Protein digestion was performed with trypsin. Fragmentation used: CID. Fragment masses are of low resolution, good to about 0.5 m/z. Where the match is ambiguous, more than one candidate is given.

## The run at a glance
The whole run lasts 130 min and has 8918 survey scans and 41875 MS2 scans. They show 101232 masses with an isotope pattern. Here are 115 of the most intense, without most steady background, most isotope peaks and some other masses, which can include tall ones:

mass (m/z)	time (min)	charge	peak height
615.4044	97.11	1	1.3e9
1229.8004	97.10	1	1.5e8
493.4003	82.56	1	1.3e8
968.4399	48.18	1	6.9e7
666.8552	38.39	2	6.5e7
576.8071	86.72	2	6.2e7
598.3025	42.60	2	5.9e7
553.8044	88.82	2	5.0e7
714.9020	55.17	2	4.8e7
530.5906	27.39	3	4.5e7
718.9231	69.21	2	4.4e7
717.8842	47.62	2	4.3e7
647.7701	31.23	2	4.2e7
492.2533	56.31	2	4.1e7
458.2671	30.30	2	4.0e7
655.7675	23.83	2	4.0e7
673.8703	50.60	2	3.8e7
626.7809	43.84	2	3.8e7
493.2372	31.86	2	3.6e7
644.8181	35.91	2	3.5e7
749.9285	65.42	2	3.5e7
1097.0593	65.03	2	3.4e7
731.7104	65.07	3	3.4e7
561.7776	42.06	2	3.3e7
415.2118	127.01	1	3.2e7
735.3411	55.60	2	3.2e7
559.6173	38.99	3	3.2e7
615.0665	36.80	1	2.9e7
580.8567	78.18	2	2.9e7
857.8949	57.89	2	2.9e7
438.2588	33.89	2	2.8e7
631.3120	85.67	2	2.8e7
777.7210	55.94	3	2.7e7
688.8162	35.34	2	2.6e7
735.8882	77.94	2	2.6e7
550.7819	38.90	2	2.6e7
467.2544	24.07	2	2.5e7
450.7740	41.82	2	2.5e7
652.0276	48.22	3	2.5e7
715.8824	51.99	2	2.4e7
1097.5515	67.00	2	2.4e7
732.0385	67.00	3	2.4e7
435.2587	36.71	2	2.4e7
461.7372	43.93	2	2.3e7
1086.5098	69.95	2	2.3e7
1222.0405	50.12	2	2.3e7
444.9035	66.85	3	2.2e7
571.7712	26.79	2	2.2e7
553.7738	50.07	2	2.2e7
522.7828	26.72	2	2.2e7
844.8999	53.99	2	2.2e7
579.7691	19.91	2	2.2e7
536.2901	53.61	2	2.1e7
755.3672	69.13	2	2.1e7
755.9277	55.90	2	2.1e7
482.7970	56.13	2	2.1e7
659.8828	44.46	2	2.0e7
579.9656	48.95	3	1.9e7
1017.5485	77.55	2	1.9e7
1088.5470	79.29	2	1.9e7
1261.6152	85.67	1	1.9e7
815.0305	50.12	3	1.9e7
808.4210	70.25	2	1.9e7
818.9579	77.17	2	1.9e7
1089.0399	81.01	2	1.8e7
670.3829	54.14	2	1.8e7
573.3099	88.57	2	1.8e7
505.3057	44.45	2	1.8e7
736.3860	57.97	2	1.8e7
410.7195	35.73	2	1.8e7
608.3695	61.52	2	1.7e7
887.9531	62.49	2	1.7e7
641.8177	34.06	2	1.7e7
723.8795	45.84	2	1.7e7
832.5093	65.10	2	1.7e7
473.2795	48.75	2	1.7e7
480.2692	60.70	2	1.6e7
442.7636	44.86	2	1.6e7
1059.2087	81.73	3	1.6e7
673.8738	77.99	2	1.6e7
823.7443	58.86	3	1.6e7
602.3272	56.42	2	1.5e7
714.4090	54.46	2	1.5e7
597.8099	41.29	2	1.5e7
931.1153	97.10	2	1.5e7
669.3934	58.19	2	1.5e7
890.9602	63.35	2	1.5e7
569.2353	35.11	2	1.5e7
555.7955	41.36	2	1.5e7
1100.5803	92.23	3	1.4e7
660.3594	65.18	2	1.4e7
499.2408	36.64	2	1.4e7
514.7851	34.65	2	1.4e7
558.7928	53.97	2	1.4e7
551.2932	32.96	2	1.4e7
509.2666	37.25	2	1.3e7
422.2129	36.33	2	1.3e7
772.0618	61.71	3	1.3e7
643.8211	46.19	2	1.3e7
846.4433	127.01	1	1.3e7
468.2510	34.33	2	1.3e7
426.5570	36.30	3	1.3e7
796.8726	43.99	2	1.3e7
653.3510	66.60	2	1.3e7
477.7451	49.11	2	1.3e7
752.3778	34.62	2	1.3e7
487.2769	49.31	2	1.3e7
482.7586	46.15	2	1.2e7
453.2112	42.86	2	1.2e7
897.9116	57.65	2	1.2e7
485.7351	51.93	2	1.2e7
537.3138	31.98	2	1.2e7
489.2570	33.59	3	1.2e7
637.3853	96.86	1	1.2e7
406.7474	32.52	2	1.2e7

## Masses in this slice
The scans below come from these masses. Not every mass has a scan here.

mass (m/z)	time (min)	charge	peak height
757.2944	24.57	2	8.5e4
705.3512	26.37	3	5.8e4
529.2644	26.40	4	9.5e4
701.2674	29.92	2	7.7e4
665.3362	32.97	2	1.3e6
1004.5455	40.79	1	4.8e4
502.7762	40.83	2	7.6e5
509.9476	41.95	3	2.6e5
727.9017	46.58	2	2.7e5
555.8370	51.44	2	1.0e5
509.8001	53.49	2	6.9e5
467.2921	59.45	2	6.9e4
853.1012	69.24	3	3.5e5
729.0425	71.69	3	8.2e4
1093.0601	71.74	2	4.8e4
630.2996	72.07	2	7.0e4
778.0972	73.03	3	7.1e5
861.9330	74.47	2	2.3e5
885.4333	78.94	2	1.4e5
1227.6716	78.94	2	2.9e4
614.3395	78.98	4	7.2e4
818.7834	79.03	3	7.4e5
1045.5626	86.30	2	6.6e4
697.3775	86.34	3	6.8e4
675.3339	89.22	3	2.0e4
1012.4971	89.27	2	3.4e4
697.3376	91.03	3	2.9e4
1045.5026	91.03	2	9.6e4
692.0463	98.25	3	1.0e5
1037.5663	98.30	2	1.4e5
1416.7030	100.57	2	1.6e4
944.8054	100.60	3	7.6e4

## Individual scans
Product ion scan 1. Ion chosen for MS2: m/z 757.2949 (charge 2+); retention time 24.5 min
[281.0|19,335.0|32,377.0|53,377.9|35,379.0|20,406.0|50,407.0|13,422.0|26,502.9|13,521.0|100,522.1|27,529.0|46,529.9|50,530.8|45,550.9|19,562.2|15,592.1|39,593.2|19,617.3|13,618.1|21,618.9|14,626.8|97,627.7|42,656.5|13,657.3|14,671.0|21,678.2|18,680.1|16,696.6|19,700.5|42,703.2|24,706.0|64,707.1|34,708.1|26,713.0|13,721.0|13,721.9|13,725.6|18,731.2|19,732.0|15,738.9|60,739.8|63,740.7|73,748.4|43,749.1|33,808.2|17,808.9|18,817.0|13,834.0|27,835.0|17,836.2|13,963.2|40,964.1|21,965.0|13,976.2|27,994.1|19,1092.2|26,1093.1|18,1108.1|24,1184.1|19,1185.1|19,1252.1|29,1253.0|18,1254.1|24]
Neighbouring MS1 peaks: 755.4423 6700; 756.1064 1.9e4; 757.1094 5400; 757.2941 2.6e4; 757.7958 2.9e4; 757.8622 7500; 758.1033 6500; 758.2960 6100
Rank 1: NFC[Carbamidomethyl]EEQNADAC[Carbamidomethyl]R
Posterior probability: 0.99
Other candidates: none close
Annotated peaks: 521.0 (y4); 626.8 (y10(2+)); 706.0 (y6); 406.0 (y3); 748.4 (precursor-H2O(2+)); 700.5 (y11(2+)); 963.2 (y8); 592.1 (y5); 707.1 (y6 M+1); 335.0 (y2); 1252.1 (y10); 976.2 (b8-NH3); 834.0 (y7); 522.1 (y4 M+1); 1092.2 (y9); 422.0 (b3); 1108.1 (b9); 964.1 (y8 M+1); 593.2 (y5 M+1); 550.9 (b4); 1093.1 (y9 M+1); 1253.0 (y10 M+1); 808.2 (b6); 835.0 (y7 M+1); 680.1 (b5); 407.0 (y3 M+1); 502.9 (y4-H2O)

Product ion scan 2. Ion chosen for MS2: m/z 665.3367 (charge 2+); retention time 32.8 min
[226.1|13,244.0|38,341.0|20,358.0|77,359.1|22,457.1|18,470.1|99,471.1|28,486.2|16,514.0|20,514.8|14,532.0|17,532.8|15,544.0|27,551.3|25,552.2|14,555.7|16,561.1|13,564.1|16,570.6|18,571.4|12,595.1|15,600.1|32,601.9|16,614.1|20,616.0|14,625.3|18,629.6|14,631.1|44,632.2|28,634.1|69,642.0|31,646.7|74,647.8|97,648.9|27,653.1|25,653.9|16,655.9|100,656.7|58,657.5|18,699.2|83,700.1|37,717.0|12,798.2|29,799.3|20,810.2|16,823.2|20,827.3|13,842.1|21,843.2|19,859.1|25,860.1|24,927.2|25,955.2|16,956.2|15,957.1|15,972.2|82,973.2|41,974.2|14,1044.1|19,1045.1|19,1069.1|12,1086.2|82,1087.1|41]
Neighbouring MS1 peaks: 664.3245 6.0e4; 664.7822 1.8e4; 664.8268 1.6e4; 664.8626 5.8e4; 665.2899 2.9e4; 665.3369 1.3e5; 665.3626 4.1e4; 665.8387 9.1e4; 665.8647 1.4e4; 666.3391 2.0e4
Rank 1: SDSLEVGNAVNPK
Posterior probability: 0.90
Other candidates: none close
Annotated peaks: 655.9 (precursor-H2O(2+)); 699.2 (y7); 972.2 (b10); 1086.2 (b11); 358.0 (y3); 631.1 (b6); 1087.1 (b11 M+1); 973.2 (b10 M+1); 244.0 (y2); 700.1 (y7 M+1); 642.0 (y6); 798.2 (y8); 927.2 (y9); 359.1 (y3 M+1); 514.0 (b5-H2O); 341.0 (y3-NH3); 457.1 (y4); 532.0 (b5); 955.2 (b10-NH3); 564.1 (y11(2+))

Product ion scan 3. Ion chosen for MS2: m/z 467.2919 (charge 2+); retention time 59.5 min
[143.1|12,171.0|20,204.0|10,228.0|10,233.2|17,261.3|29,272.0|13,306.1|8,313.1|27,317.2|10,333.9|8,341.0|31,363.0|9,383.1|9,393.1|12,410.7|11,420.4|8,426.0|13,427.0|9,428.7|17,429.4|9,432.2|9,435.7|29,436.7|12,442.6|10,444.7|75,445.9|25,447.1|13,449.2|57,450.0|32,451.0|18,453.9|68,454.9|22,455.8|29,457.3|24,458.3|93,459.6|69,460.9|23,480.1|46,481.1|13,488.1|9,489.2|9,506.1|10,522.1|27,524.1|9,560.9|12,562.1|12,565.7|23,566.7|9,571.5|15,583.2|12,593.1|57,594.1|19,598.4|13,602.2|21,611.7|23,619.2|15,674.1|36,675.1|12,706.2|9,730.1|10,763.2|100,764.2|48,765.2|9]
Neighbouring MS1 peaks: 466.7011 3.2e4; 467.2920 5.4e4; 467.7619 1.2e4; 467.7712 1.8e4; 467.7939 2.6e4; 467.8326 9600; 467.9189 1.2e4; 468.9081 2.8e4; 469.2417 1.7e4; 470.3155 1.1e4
Rank 1: GLGLLYLGK
Posterior probability: 0.98
Other candidates: none close
Annotated peaks: 763.2 (y7); 458.3 (precursor-H2O(2+)); 593.1 (y5); 764.2 (y7 M+1); 480.1 (y4); 341.0 (b4); 171.0 (b2); 594.1 (y5 M+1); 481.1 (y4 M+1); 228.0 (b3); 317.2 (y3); 204.0 (y2); 706.2 (y6)

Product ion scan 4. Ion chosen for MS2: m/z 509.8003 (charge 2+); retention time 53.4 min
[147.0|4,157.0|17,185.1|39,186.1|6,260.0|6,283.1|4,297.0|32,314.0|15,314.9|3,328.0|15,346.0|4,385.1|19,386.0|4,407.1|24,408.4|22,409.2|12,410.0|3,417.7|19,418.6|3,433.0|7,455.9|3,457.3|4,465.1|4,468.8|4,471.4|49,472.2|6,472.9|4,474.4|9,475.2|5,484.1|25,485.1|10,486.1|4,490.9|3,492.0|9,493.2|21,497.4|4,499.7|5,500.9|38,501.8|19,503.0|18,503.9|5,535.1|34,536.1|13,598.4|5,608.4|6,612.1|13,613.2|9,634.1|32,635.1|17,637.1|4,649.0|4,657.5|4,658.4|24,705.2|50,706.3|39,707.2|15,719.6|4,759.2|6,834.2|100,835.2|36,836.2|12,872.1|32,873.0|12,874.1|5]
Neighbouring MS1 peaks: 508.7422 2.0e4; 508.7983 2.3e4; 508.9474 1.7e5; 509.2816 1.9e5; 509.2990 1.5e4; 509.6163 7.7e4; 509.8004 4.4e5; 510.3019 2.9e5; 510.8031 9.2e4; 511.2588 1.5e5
Rank 1: ALEAVQFLK
Posterior probability: 0.99
Other candidates: none close
Annotated peaks: 834.2 (y7); 705.2 (y6); 185.1 (b2); 500.9 (precursor-H2O(2+)); 835.2 (y7 M+1); 535.1 (y4); 634.1 (y5); 484.1 (b5); 407.1 (y3); 417.7 (y7(2+)); 385.1 (b4); 157.0 (a2); 635.1 (y5 M+1); 314.0 (b3); 536.1 (y4 M+1); 612.1 (b6); 485.1 (b5 M+1); 260.0 (y2); 759.2 (b7); 386.0 (b4 M+1); 147.0 (y1)

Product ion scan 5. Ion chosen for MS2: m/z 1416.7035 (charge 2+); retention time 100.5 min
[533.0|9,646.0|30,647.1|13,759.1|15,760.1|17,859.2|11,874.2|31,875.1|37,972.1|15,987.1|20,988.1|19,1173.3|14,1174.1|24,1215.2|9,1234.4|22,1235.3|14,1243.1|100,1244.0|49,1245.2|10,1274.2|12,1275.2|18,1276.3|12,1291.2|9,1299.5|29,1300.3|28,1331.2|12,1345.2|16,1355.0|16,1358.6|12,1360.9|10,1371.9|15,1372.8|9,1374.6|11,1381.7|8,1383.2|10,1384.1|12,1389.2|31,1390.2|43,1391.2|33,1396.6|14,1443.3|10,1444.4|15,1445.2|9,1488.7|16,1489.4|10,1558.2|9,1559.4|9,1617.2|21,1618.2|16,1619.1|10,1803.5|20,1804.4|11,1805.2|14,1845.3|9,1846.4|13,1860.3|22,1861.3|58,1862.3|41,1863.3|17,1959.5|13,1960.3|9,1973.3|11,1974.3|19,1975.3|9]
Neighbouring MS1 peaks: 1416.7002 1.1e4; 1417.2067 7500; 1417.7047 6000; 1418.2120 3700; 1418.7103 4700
Rank 1: AYLPVTDVLGGEEVDTWIDILNEDR
Posterior probability: 0.99
Other candidates: none close
Annotated peaks: 1243.1 (y22(2+)); 874.2 (y7); 1389.2 (y11); 646.0 (y5); 1299.5 (y23(2+)); 1803.5 (y15); 987.1 (y8); 760.1 (b7); 1488.7 (y12); 759.1 (y6); 972.1 (b9); 1173.3 (y9); 647.1 (y5 M+1); 1274.2 (y10); 859.2 (b8); 1804.4 (y15 M+1); 533.0 (y4); 1215.2 (b12)

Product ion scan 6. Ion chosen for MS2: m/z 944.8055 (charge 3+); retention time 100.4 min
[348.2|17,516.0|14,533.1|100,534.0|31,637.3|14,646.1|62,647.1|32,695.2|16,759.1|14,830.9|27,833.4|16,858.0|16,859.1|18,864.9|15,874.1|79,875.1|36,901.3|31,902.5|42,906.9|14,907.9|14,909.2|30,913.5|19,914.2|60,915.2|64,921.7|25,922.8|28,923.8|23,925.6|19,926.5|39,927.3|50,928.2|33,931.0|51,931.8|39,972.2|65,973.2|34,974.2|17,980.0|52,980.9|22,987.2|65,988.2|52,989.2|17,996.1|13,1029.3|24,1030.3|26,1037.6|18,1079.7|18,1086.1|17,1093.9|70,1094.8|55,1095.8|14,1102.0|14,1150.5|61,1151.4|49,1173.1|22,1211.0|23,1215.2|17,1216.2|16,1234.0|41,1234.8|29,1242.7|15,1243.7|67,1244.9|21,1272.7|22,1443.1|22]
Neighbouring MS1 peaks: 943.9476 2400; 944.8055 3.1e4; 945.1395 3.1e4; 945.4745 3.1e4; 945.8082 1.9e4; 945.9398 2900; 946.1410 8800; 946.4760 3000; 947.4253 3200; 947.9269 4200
Same neutral mass as scan 5, at another charge and at about the same time. Recurring here: that scan's b9, b12, y4, y5, y6, y7, y9 and y22(2+).
Rank 1: AYLPVTDVLGGEEVDTWIDILNEDR
Posterior probability: 0.99
Other candidates: none close
Annotated peaks: 533.1 (y4); 874.1 (y7); 1093.9 (b20(2+)); 987.2 (y8 or y17(2+)); 972.2 (b9); 646.1 (y5); 1150.5 (b21(2+)); 914.2 (b17-H2O(2+)); 980.0 (b18(2+)); 931.0 (y16(2+)); 902.5 (y15(2+)); 875.1 (y7 M+1); 973.2 (b9 M+1); 647.1 (y5 M+1); 534.0 (y4 M+1); 921.7 (y16-H2O(2+)); 1029.3 (b10); 1173.1 (y9); 859.1 (b8); 1037.6 (b19(2+)); 1215.2 (b12); 695.2 (y11(2+)); 1216.2 (b12 M+1); 1242.7 (y22(2+)); 864.9 (y14-H2O(2+)); 759.1 (y6); 516.0 (y4-NH3 or a5)

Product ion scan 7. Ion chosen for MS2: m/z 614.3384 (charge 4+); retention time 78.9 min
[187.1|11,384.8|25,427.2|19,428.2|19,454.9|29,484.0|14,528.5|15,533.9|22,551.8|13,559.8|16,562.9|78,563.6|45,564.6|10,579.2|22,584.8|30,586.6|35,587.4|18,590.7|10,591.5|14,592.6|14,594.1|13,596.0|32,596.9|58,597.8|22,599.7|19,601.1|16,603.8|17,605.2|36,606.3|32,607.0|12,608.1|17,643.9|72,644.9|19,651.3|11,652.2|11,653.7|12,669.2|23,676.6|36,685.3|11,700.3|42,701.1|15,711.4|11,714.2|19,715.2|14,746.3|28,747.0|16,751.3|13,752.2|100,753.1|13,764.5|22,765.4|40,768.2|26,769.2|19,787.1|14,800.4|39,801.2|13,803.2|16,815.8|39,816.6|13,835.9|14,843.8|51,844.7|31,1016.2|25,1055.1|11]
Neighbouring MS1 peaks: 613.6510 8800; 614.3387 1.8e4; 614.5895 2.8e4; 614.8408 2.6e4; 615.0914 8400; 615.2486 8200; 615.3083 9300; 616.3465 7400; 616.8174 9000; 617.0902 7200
Rank 1: SLLLELVSAELNPETGSEKPTVK
Posterior probability: 0.99
Other candidates: none close
Annotated peaks: 752.2 (y21(3+)); 643.9 (y12(2+)); 843.8 (y16(2+)); 700.3 (y13(2+)); 800.4 (y15(2+)); 586.6 (y11(2+)); 596.0 (y17(3+)); 584.8 (b11(2+)); 427.2 (b4 or y4-NH3)

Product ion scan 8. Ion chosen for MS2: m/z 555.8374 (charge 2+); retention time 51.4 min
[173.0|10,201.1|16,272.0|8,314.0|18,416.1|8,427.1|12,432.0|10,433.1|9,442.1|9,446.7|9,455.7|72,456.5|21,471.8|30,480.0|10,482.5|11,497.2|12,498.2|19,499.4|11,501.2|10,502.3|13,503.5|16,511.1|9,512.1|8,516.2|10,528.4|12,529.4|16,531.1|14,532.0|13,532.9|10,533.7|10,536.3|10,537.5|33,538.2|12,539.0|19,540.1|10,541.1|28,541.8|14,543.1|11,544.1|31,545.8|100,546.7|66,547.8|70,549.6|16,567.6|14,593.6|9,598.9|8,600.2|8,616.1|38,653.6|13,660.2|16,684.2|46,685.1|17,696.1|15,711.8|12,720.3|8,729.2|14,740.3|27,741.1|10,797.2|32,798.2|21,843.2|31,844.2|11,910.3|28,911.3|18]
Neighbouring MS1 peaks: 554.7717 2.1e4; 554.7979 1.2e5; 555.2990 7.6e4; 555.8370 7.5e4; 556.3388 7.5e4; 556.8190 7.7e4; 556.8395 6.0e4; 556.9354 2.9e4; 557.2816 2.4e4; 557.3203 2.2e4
Rank 1: SLILWHLTK
Posterior probability: 0.99
Other candidates: none close
Annotated peaks: 455.7 (y7(2+)); 684.2 (y5); 797.2 (y6); 910.3 (y7); 798.2 (y6 M+1); 498.2 (y4); 314.0 (b3); 911.3 (y7 M+1); 685.1 (y5 M+1); 201.1 (b2); 427.1 (b4); 173.0 (a2)

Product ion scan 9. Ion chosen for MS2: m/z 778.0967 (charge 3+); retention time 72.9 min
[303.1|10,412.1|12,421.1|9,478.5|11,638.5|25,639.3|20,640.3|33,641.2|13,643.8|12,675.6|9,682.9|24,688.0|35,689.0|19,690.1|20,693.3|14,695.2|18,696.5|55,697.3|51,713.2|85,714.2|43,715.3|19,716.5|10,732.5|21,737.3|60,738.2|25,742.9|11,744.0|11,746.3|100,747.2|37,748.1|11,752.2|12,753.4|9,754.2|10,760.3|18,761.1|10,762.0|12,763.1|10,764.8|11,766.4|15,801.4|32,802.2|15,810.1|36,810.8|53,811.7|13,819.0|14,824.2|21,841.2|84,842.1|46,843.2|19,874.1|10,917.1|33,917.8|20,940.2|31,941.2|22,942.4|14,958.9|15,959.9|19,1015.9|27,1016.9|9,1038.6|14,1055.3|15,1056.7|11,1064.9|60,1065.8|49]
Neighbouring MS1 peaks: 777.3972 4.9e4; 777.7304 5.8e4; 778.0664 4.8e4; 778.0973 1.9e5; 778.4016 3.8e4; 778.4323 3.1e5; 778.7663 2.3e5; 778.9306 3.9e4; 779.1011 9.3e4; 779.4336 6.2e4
Rank 1: TLTAVHEGILEDLVQPAEIVGK
Posterior probability: 0.90
Other candidates: none close
Annotated peaks: 746.3 (b14(2+)); 713.2 (y7); 841.2 (y8); 737.3 (b14-H2O(2+)); 1064.9 (b20(2+)); 696.5 (b13(2+)); 810.8 (b15(2+)); 842.1 (y8 M+1); 714.2 (y7 M+1); 640.3 (b12(2+)); 801.4 (b15-H2O(2+)); 940.2 (y9); 941.2 (y9 M+1); 695.2 (y7-H2O); 958.9 (b18(2+)); 752.2 (b7); 303.1 (y3)

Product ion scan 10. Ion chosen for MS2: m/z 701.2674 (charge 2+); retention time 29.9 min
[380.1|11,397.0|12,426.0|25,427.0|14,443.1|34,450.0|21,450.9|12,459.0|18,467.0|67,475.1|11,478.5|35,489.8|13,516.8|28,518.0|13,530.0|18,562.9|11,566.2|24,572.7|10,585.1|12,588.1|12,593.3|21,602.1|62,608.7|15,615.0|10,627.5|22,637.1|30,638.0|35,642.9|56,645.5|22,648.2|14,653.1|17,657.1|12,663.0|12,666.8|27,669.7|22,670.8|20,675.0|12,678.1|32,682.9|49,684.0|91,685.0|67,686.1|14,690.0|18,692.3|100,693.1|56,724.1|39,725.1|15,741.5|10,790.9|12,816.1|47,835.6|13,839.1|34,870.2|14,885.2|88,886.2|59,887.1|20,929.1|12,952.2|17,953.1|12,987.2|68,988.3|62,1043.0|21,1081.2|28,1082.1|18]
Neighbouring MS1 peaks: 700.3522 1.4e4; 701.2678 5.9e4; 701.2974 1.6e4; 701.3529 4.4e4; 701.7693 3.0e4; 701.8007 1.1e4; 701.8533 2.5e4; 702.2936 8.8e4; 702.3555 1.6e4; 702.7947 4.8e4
Rank 1: C[Carbamidomethyl]C[Carbamidomethyl]ELDSAVC[Carbamidomethyl]C[Carbamidomethyl]K
Posterior probability: 0.99
Other candidates: none close
Annotated peaks: 692.3 (precursor-H2O(2+)); 467.0 (y3); 724.1 (y6); 839.1 (y7); 678.1 (b5); 637.1 (y5); 1081.2 (y9); 566.2 (y4); 450.0 (b3); 1082.1 (y9 M+1); 952.2 (y8); 725.1 (y6 M+1); 953.1 (y8 M+1); 562.9 (b4)

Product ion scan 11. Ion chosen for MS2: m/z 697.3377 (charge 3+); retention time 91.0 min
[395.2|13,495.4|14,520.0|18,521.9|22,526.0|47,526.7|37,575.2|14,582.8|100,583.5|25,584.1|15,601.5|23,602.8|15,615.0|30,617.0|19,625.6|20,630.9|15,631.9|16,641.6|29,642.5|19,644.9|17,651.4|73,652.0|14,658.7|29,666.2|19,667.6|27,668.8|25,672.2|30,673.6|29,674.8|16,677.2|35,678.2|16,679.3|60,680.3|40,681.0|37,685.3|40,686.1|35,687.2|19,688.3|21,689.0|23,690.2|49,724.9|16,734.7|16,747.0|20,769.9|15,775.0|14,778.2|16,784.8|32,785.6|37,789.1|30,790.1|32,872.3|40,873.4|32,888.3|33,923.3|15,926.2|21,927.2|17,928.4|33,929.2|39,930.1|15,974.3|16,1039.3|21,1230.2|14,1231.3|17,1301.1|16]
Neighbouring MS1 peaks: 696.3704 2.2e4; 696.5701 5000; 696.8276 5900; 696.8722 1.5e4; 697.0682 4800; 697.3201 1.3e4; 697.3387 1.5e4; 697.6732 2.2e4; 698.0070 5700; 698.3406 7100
Rank 1: GFGFITFDSEEAVDDLLSK
Posterior probability: 0.90
Other candidates: none close
Annotated peaks: 651.4 (b12(2+)); 690.2 (y6); 872.3 (b16(2+)); 929.2 (b17(2+)); 784.8 (y14(2+)); 734.7 (y13(2+)); 495.4 (y9(2+)); 575.2 (y5)

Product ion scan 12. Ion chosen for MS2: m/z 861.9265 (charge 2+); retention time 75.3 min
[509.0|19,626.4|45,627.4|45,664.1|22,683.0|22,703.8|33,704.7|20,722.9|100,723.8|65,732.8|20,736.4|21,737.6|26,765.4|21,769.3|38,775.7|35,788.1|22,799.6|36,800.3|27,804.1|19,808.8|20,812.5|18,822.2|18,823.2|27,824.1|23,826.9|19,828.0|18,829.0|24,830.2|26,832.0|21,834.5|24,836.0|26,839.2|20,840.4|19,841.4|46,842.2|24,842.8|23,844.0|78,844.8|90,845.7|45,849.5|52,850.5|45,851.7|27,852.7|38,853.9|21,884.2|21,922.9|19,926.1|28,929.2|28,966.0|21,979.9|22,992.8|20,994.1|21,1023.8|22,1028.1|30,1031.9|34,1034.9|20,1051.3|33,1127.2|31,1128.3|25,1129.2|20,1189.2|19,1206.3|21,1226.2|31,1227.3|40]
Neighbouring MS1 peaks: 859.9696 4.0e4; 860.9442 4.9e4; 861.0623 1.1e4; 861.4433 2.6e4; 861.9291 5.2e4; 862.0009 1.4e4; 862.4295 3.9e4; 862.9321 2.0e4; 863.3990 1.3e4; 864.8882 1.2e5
Rank 1: WPNVVVQFEDFQSK
Posterior probability: 0.90
Other candidates: none close
Annotated peaks: 852.7 (precursor-H2O(2+)); 1127.2 (y9); 1226.2 (y10); 1028.1 (y8); 823.2 (b7); 1128.3 (y9 M+1); 509.0 (y4)

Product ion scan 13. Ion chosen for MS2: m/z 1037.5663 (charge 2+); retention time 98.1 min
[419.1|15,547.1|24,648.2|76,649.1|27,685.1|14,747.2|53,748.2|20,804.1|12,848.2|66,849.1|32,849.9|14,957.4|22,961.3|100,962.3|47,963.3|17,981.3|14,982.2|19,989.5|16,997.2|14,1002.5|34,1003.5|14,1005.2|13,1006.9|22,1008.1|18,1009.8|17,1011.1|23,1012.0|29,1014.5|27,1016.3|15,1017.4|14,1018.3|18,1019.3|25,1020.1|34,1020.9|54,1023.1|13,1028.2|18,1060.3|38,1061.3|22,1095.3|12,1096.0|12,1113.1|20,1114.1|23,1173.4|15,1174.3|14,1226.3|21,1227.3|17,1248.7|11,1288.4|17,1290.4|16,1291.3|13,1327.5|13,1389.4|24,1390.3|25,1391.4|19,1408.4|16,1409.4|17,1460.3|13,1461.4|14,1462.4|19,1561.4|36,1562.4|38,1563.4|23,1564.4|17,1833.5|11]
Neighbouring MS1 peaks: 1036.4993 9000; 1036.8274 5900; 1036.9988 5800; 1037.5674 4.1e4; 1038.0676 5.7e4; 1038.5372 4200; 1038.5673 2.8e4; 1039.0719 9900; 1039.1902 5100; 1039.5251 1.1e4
Rank 1: LQN[Deamidated]GVTATDLVLTVTQMLR
Posterior probability: 0.90
Other candidates: LQ[Deamidated]NGVTATDLVLTVTQMLR (confidence 0.05)
The peaks do not settle the modification site.
Annotated peaks for the first candidate: 961.3 (y8); 648.2 (y5); 848.2 (y7); 747.2 (y6); 962.3 (y8 M+1); 1060.3 (y9); 1561.4 (y14); 849.1 (y7 M+1); 649.1 (y5 M+1); 1390.3 (y12 M+1); 1389.4 (y12); 547.1 (y4); 1061.3 (y9 M+1); 1226.3 (b12); 748.2 (y6 M+1); 1028.2 (precursor-H2O(2+)); 1288.4 (y11); 1227.3 (b12 M+1); 419.1 (y3); 1173.4 (y10); 997.2 (b10-NH3); 1461.4 (y13 M+1); 685.1 (b7); 1174.3 (y10 M+1); 1460.3 (y13); 1327.5 (b13); 1095.3 (b11-H2O)

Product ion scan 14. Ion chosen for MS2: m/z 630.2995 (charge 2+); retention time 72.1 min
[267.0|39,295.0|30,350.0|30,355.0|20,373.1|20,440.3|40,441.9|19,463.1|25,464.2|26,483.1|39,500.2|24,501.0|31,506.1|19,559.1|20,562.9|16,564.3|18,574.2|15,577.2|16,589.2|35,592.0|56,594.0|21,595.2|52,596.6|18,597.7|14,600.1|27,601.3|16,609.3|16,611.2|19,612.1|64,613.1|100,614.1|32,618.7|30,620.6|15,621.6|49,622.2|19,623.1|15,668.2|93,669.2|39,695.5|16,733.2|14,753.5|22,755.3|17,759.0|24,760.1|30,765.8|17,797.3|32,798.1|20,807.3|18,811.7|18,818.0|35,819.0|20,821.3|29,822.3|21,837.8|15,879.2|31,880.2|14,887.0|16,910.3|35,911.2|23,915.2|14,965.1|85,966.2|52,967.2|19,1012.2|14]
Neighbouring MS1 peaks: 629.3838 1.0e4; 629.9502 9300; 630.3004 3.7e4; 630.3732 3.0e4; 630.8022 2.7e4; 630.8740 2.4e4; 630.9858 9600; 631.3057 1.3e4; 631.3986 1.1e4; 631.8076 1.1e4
Rank 1: FFFWMQEPK
Posterior probability: 0.80
Other candidates: anything else (confidence 0.20)
Annotated peaks: 965.1 (y7); 966.2 (y7 M+1); 483.1 (y7(2+)); 267.0 (a2); 818.0 (y6); 501.0 (y4); 295.0 (b2); 759.0 (b5); 373.1 (y3); 355.0 (y3-H2O); 819.0 (y6 M+1); 441.9 (b3); 887.0 (b6)

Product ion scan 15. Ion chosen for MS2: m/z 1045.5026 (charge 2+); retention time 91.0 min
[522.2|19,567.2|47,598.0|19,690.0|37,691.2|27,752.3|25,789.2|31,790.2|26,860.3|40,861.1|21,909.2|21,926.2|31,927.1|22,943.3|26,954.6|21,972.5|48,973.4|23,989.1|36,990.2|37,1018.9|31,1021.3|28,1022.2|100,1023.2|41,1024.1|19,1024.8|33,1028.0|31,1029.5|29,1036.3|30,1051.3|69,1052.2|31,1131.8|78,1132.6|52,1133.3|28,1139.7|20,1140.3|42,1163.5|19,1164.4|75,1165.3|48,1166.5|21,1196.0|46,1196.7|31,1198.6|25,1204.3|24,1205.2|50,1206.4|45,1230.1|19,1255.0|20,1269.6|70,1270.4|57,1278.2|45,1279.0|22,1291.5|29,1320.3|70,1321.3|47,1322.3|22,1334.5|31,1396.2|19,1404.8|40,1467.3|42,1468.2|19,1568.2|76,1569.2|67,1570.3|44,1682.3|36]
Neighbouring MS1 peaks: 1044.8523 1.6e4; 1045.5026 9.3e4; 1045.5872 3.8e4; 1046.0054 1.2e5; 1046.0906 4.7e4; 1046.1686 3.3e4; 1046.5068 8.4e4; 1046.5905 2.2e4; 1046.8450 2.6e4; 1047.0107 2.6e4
Rank 1: GFGFITFDSEEAVDDLLSK
Posterior probability: 0.99
Other candidates: none close
Annotated peaks: 1320.3 (y12); 1205.2 (y11); 1321.3 (y12 M+1); 1206.4 (y11 M+1); 1467.3 (y13); 860.3 (y8); 690.0 (y6); 989.1 (y9); 789.2 (y7); 1036.3 (precursor-H2O(2+)); 943.3 (y17(2+)); 861.1 (y8 M+1); 1230.1 (b11); 522.2 (b5); 1468.2 (y13 M+1)

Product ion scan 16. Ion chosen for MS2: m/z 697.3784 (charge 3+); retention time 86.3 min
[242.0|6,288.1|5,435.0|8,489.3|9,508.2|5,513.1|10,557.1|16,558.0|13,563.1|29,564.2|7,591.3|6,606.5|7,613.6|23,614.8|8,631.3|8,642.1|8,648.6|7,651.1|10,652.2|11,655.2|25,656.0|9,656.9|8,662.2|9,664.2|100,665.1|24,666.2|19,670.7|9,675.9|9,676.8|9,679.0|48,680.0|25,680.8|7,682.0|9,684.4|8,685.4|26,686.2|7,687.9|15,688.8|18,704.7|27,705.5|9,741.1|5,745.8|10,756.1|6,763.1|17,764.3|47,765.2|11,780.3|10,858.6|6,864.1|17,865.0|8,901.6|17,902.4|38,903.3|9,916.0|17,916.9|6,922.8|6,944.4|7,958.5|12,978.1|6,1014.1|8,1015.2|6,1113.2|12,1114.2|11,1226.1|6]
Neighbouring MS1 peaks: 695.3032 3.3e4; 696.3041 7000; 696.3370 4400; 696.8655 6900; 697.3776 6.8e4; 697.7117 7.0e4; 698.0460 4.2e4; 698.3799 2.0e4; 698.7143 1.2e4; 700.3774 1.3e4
Relative to scan 13, the neutral mass is about 16.00 Da heavier. Shifted by that mass: that scan's y3 to 435.0, y4 to 563.1, y5 to 664.2, y6 to 763.1, y7 to 864.1.
Rank 1: LQN[Deamidated]GVTATDLVLTVTQM[Oxidation]LR
Posterior probability: 0.90
Other candidates: none close
Annotated peaks: 664.2 (y5); 764.3 (b15(2+)); 902.4 (b17(2+)); 563.1 (y4); 704.7 (b14-H2O(2+)); 655.2 (b13-H2O(2+)); 665.1 (y5 M+1); 613.6 (b12(2+)); 916.0 (y17-H2O(2+)); 763.1 (y6); 864.1 (y7); 557.1 (b11(2+)); 1113.2 (b11); 958.5 (b18(2+)); 780.3 (y14-H2O(2+)); 513.1 (b5); 489.3 (y8(2+)); 1014.1 (b10); 865.0 (y7 M+1); 435.0 (y3); 564.2 (y4 M+1); 242.0 (b2); 1015.2 (b10 M+1); 288.1 (y2)

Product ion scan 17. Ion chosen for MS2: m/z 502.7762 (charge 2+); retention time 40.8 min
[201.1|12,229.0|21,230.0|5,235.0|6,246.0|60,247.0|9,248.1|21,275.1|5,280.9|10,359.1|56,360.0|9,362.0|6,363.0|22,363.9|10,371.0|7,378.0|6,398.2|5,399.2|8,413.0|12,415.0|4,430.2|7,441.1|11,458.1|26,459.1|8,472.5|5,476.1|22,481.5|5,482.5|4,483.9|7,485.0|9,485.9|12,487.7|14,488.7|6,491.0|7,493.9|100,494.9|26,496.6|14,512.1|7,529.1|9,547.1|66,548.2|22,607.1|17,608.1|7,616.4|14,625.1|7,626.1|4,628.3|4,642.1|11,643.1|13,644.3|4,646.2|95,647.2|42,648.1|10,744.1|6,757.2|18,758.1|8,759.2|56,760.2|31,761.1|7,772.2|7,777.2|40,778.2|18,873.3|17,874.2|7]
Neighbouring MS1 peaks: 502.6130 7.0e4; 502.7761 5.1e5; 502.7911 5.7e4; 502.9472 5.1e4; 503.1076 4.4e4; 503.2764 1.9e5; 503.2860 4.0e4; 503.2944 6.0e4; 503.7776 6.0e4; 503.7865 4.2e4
Rank 1: MNIVAIDTK
Posterior probability: 0.99
Other candidates: none close
Annotated peaks: 493.9 (precursor-H2O(2+)); 646.2 (y6); 547.1 (y5); 246.0 (b2); 359.1 (b3); 759.2 (y7); 647.2 (y6 M+1); 760.2 (y7 M+1); 458.1 (b4); 363.0 (y3); 548.2 (y5 M+1); 476.1 (y4); 248.1 (y2); 757.2 (b7); 873.3 (y8); 441.1 (b4-NH3); 642.1 (b6); 360.0 (b3 M+1); 529.1 (b5); 758.1 (b7 M+1); 625.1 (b6-NH3); 512.1 (b5-NH3); 874.2 (y8 M+1)

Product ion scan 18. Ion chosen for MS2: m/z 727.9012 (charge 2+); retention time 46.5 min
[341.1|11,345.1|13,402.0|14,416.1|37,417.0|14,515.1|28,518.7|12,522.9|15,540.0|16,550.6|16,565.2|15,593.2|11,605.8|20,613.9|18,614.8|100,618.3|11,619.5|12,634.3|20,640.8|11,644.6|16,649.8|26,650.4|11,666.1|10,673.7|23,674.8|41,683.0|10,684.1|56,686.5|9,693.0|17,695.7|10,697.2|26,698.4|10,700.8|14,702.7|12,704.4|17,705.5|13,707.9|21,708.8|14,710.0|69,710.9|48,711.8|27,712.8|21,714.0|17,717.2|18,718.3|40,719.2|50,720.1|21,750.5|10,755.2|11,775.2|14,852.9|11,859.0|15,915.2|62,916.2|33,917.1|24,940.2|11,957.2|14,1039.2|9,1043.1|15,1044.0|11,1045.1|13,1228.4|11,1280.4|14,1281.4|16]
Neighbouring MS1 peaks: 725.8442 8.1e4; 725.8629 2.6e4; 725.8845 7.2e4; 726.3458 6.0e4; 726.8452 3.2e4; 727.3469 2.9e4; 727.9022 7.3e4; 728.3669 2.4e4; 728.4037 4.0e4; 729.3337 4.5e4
Rank 1: LINAQGEDVVAGIR
Posterior probability: 0.99
Other candidates: none close
Annotated peaks: 614.8 (y12(2+)); 915.2 (y9); 416.1 (y4); 916.2 (y9 M+1); 515.1 (y5); 540.0 (b5); 1280.4 (b13); 417.0 (y4 M+1); 345.1 (y3); 341.1 (b3); 940.2 (b9); 1228.4 (y12)

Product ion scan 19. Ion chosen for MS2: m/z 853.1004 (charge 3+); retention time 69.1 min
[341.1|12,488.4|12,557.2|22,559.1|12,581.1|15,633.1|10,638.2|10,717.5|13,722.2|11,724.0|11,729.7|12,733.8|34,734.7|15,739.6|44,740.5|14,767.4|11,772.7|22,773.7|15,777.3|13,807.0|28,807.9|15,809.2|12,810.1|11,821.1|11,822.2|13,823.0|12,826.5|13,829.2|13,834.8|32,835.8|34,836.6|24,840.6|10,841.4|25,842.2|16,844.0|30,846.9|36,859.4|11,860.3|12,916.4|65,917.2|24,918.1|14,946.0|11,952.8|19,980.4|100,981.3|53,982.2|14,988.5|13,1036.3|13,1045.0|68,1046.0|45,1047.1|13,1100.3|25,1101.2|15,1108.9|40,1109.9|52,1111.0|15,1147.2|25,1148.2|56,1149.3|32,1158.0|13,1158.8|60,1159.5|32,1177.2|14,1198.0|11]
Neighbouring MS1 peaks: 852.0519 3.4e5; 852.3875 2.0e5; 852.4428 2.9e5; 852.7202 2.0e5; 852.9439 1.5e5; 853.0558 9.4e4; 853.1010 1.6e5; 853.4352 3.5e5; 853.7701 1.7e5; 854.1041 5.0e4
Rank 1: QLVQEGALTALASVADSSQEHFQK
Posterior probability: 0.90
Other candidates: none close
Annotated peaks: 980.4 (y19(2+)); 1045.0 (y20(2+)); 916.4 (y17(2+)); 1158.8 (y22(2+)); 1108.9 (y21(2+)); 717.5 (y13(2+)); 860.3 (y16(2+)); 341.1 (b3)

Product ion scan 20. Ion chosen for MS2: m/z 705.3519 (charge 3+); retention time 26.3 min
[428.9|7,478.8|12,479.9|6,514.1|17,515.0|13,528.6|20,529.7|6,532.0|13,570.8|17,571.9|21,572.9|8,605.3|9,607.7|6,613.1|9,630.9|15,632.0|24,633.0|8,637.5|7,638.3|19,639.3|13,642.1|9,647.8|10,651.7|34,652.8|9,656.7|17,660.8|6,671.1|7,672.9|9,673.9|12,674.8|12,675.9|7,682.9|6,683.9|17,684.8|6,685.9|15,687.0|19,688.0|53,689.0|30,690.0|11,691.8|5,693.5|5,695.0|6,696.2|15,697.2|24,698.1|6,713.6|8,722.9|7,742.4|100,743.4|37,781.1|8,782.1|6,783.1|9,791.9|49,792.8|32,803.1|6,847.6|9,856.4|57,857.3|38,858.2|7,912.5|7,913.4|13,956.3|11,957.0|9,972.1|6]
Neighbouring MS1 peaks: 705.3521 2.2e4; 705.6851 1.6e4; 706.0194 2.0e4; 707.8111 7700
Relative to scan 2, this peptide measures about 784.38 Da heavier. Recurring here: that scan's b5, b6 and b10. Moved by the same mass, divided by the ion's charge: scan 2's y11(2+) to 956.3 (y18(2+) here).
Rank 1: SDSLEVGNAVNPKPSDNDKK
Posterior probability: 0.90
Other candidates: none close
Annotated peaks: 742.4 (y14(2+)); 856.4 (y16(2+)); 688.0 (b7); 791.9 (y15(2+)); 689.0 (b7 M+1); 571.9 (y10(2+)); 630.9 (b6); 532.0 (b5); 956.3 (y18(2+)); 713.6 (y13(2+)); 803.1 (y7); 972.1 (b10)

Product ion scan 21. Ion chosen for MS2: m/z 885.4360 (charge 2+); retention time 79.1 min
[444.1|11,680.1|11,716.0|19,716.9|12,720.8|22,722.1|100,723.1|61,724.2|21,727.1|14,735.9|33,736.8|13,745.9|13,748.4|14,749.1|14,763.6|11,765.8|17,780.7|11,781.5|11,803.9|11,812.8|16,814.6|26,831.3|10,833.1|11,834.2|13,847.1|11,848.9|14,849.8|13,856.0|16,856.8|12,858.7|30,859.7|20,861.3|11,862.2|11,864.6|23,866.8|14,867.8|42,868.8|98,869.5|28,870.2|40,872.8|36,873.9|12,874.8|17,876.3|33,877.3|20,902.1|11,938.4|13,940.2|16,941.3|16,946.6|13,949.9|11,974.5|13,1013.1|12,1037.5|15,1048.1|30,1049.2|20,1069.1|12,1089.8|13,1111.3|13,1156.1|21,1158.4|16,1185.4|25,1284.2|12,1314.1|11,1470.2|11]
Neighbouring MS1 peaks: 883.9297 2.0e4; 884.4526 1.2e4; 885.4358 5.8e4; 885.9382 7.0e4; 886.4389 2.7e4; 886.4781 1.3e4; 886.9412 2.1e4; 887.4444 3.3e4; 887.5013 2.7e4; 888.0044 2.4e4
Rank 1: WIWQSEAFPFTTTR
Posterior probability: 0.98
Other candidates: none close
Annotated peaks: 722.1 (y6); 723.1 (y6 M+1); 876.3 (precursor-H2O(2+)); 735.9 (y12(2+)); 1048.1 (b8); 1156.1 (y10); 1049.2 (b8 M+1); 940.2 (y8); 1284.2 (y11); 1069.1 (y9)

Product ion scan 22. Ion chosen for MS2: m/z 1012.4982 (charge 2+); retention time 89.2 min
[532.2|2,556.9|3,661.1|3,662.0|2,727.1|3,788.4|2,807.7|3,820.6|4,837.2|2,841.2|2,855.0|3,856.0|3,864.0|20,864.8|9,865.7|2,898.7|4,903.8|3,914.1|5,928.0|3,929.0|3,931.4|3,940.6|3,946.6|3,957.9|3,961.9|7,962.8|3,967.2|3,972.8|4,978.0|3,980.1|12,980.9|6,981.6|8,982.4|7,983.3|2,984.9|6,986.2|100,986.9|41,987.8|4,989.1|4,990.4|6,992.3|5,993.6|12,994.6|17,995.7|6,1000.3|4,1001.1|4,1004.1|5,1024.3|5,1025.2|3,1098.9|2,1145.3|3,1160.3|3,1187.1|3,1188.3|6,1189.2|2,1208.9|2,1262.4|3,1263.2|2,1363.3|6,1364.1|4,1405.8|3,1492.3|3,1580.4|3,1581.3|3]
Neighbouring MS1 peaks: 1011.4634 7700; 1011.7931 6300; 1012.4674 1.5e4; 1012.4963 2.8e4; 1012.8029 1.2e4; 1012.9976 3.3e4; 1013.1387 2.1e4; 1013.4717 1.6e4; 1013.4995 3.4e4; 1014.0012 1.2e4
Rank 1: [Gln->pyro-Glu]-QSVPHETYVYFMDLLAK
Posterior probability: 0.90
Other candidates: none close
Annotated peaks: 864.0 (y14(2+)); 1024.3 (b9); 1000.3 (y8); 661.1 (b6); 1580.4 (b13); 1581.3 (b13 M+1); 1262.4 (y10); 1025.2 (b9 M+1); 1263.2 (y10 M+1); 837.2 (y7); 532.2 (b5)

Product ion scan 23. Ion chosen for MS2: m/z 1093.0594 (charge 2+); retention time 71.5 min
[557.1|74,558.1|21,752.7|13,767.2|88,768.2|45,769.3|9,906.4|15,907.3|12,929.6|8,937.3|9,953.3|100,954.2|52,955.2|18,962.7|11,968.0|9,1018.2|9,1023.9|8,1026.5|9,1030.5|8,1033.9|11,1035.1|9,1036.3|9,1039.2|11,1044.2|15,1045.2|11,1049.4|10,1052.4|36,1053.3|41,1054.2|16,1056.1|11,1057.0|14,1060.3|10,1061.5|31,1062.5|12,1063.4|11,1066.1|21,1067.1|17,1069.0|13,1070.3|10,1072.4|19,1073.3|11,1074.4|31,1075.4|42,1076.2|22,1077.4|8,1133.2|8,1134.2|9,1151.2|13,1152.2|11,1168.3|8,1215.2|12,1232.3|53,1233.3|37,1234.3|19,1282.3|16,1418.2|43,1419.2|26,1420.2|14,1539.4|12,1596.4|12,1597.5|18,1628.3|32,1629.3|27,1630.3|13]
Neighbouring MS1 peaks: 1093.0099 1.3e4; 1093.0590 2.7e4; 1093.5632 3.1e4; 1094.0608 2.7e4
Rank 1: MEISQGPYQVVWPIPAGANK
Posterior probability: 0.90
Other candidates: none close
Annotated peaks: 953.3 (y9); 767.2 (y8); 557.1 (y6); 1232.3 (b11); 954.2 (y9 M+1); 768.2 (y8 M+1); 1233.3 (b11 M+1); 1052.4 (y10); 558.1 (y6 M+1); 906.4 (y17(2+)); 962.7 (y18(2+)); 1133.2 (b10)

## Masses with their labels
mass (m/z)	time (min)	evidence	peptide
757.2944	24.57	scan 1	NFC[Carbamidomethyl]EEQNADAC[Carbamidomethyl]R
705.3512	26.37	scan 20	SDSLEVGNAVNPKPSDNDKK
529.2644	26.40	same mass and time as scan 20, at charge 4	SDSLEVGNAVNPKPSDNDKK
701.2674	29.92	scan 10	C[Carbamidomethyl]C[Carbamidomethyl]ELDSAVC[Carbamidomethyl]C[Carbamidomethyl]K
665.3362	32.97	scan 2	SDSLEVGNAVNPK
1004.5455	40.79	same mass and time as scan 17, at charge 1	MNIVAIDTK
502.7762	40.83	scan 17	MNIVAIDTK
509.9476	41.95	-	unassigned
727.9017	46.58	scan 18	LINAQGEDVVAGIR
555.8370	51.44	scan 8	SLILWHLTK
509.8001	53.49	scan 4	ALEAVQFLK
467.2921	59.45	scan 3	GLGLLYLGK
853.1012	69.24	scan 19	QLVQEGALTALASVADSSQEHFQK
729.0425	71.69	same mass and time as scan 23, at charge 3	MEISQGPYQVVWPIPAGANK
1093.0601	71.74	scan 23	MEISQGPYQVVWPIPAGANK
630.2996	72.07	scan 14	FFFWMQEPK (uncertain)
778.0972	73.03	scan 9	TLTAVHEGILEDLVQPAEIVGK
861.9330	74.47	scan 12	WPNVVVQFEDFQSK
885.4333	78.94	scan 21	WIWQSEAFPFTTTR
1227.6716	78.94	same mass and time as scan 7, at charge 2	SLLLELVSAELNPETGSEKPTVK
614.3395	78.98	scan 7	SLLLELVSAELNPETGSEKPTVK
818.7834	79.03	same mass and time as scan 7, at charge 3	SLLLELVSAELNPETGSEKPTVK
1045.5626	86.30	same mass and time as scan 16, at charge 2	LQN[Deamidated]GVTATDLVLTVTQM[Oxidation]LR
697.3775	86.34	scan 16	LQN[Deamidated]GVTATDLVLTVTQM[Oxidation]LR
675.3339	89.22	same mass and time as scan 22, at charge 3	[Gln->pyro-Glu]-QSVPHETYVYFMDLLAK
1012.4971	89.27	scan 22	[Gln->pyro-Glu]-QSVPHETYVYFMDLLAK
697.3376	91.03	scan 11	GFGFITFDSEEAVDDLLSK
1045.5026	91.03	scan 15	GFGFITFDSEEAVDDLLSK
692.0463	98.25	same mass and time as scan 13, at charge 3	LQN[Deamidated]GVTATDLVLTVTQMLR (site uncertain)
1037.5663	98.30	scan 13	LQN[Deamidated]GVTATDLVLTVTQMLR (site uncertain)
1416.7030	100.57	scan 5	AYLPVTDVLGGEEVDTWIDILNEDR
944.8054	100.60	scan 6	AYLPVTDVLGGEEVDTWIDILNEDR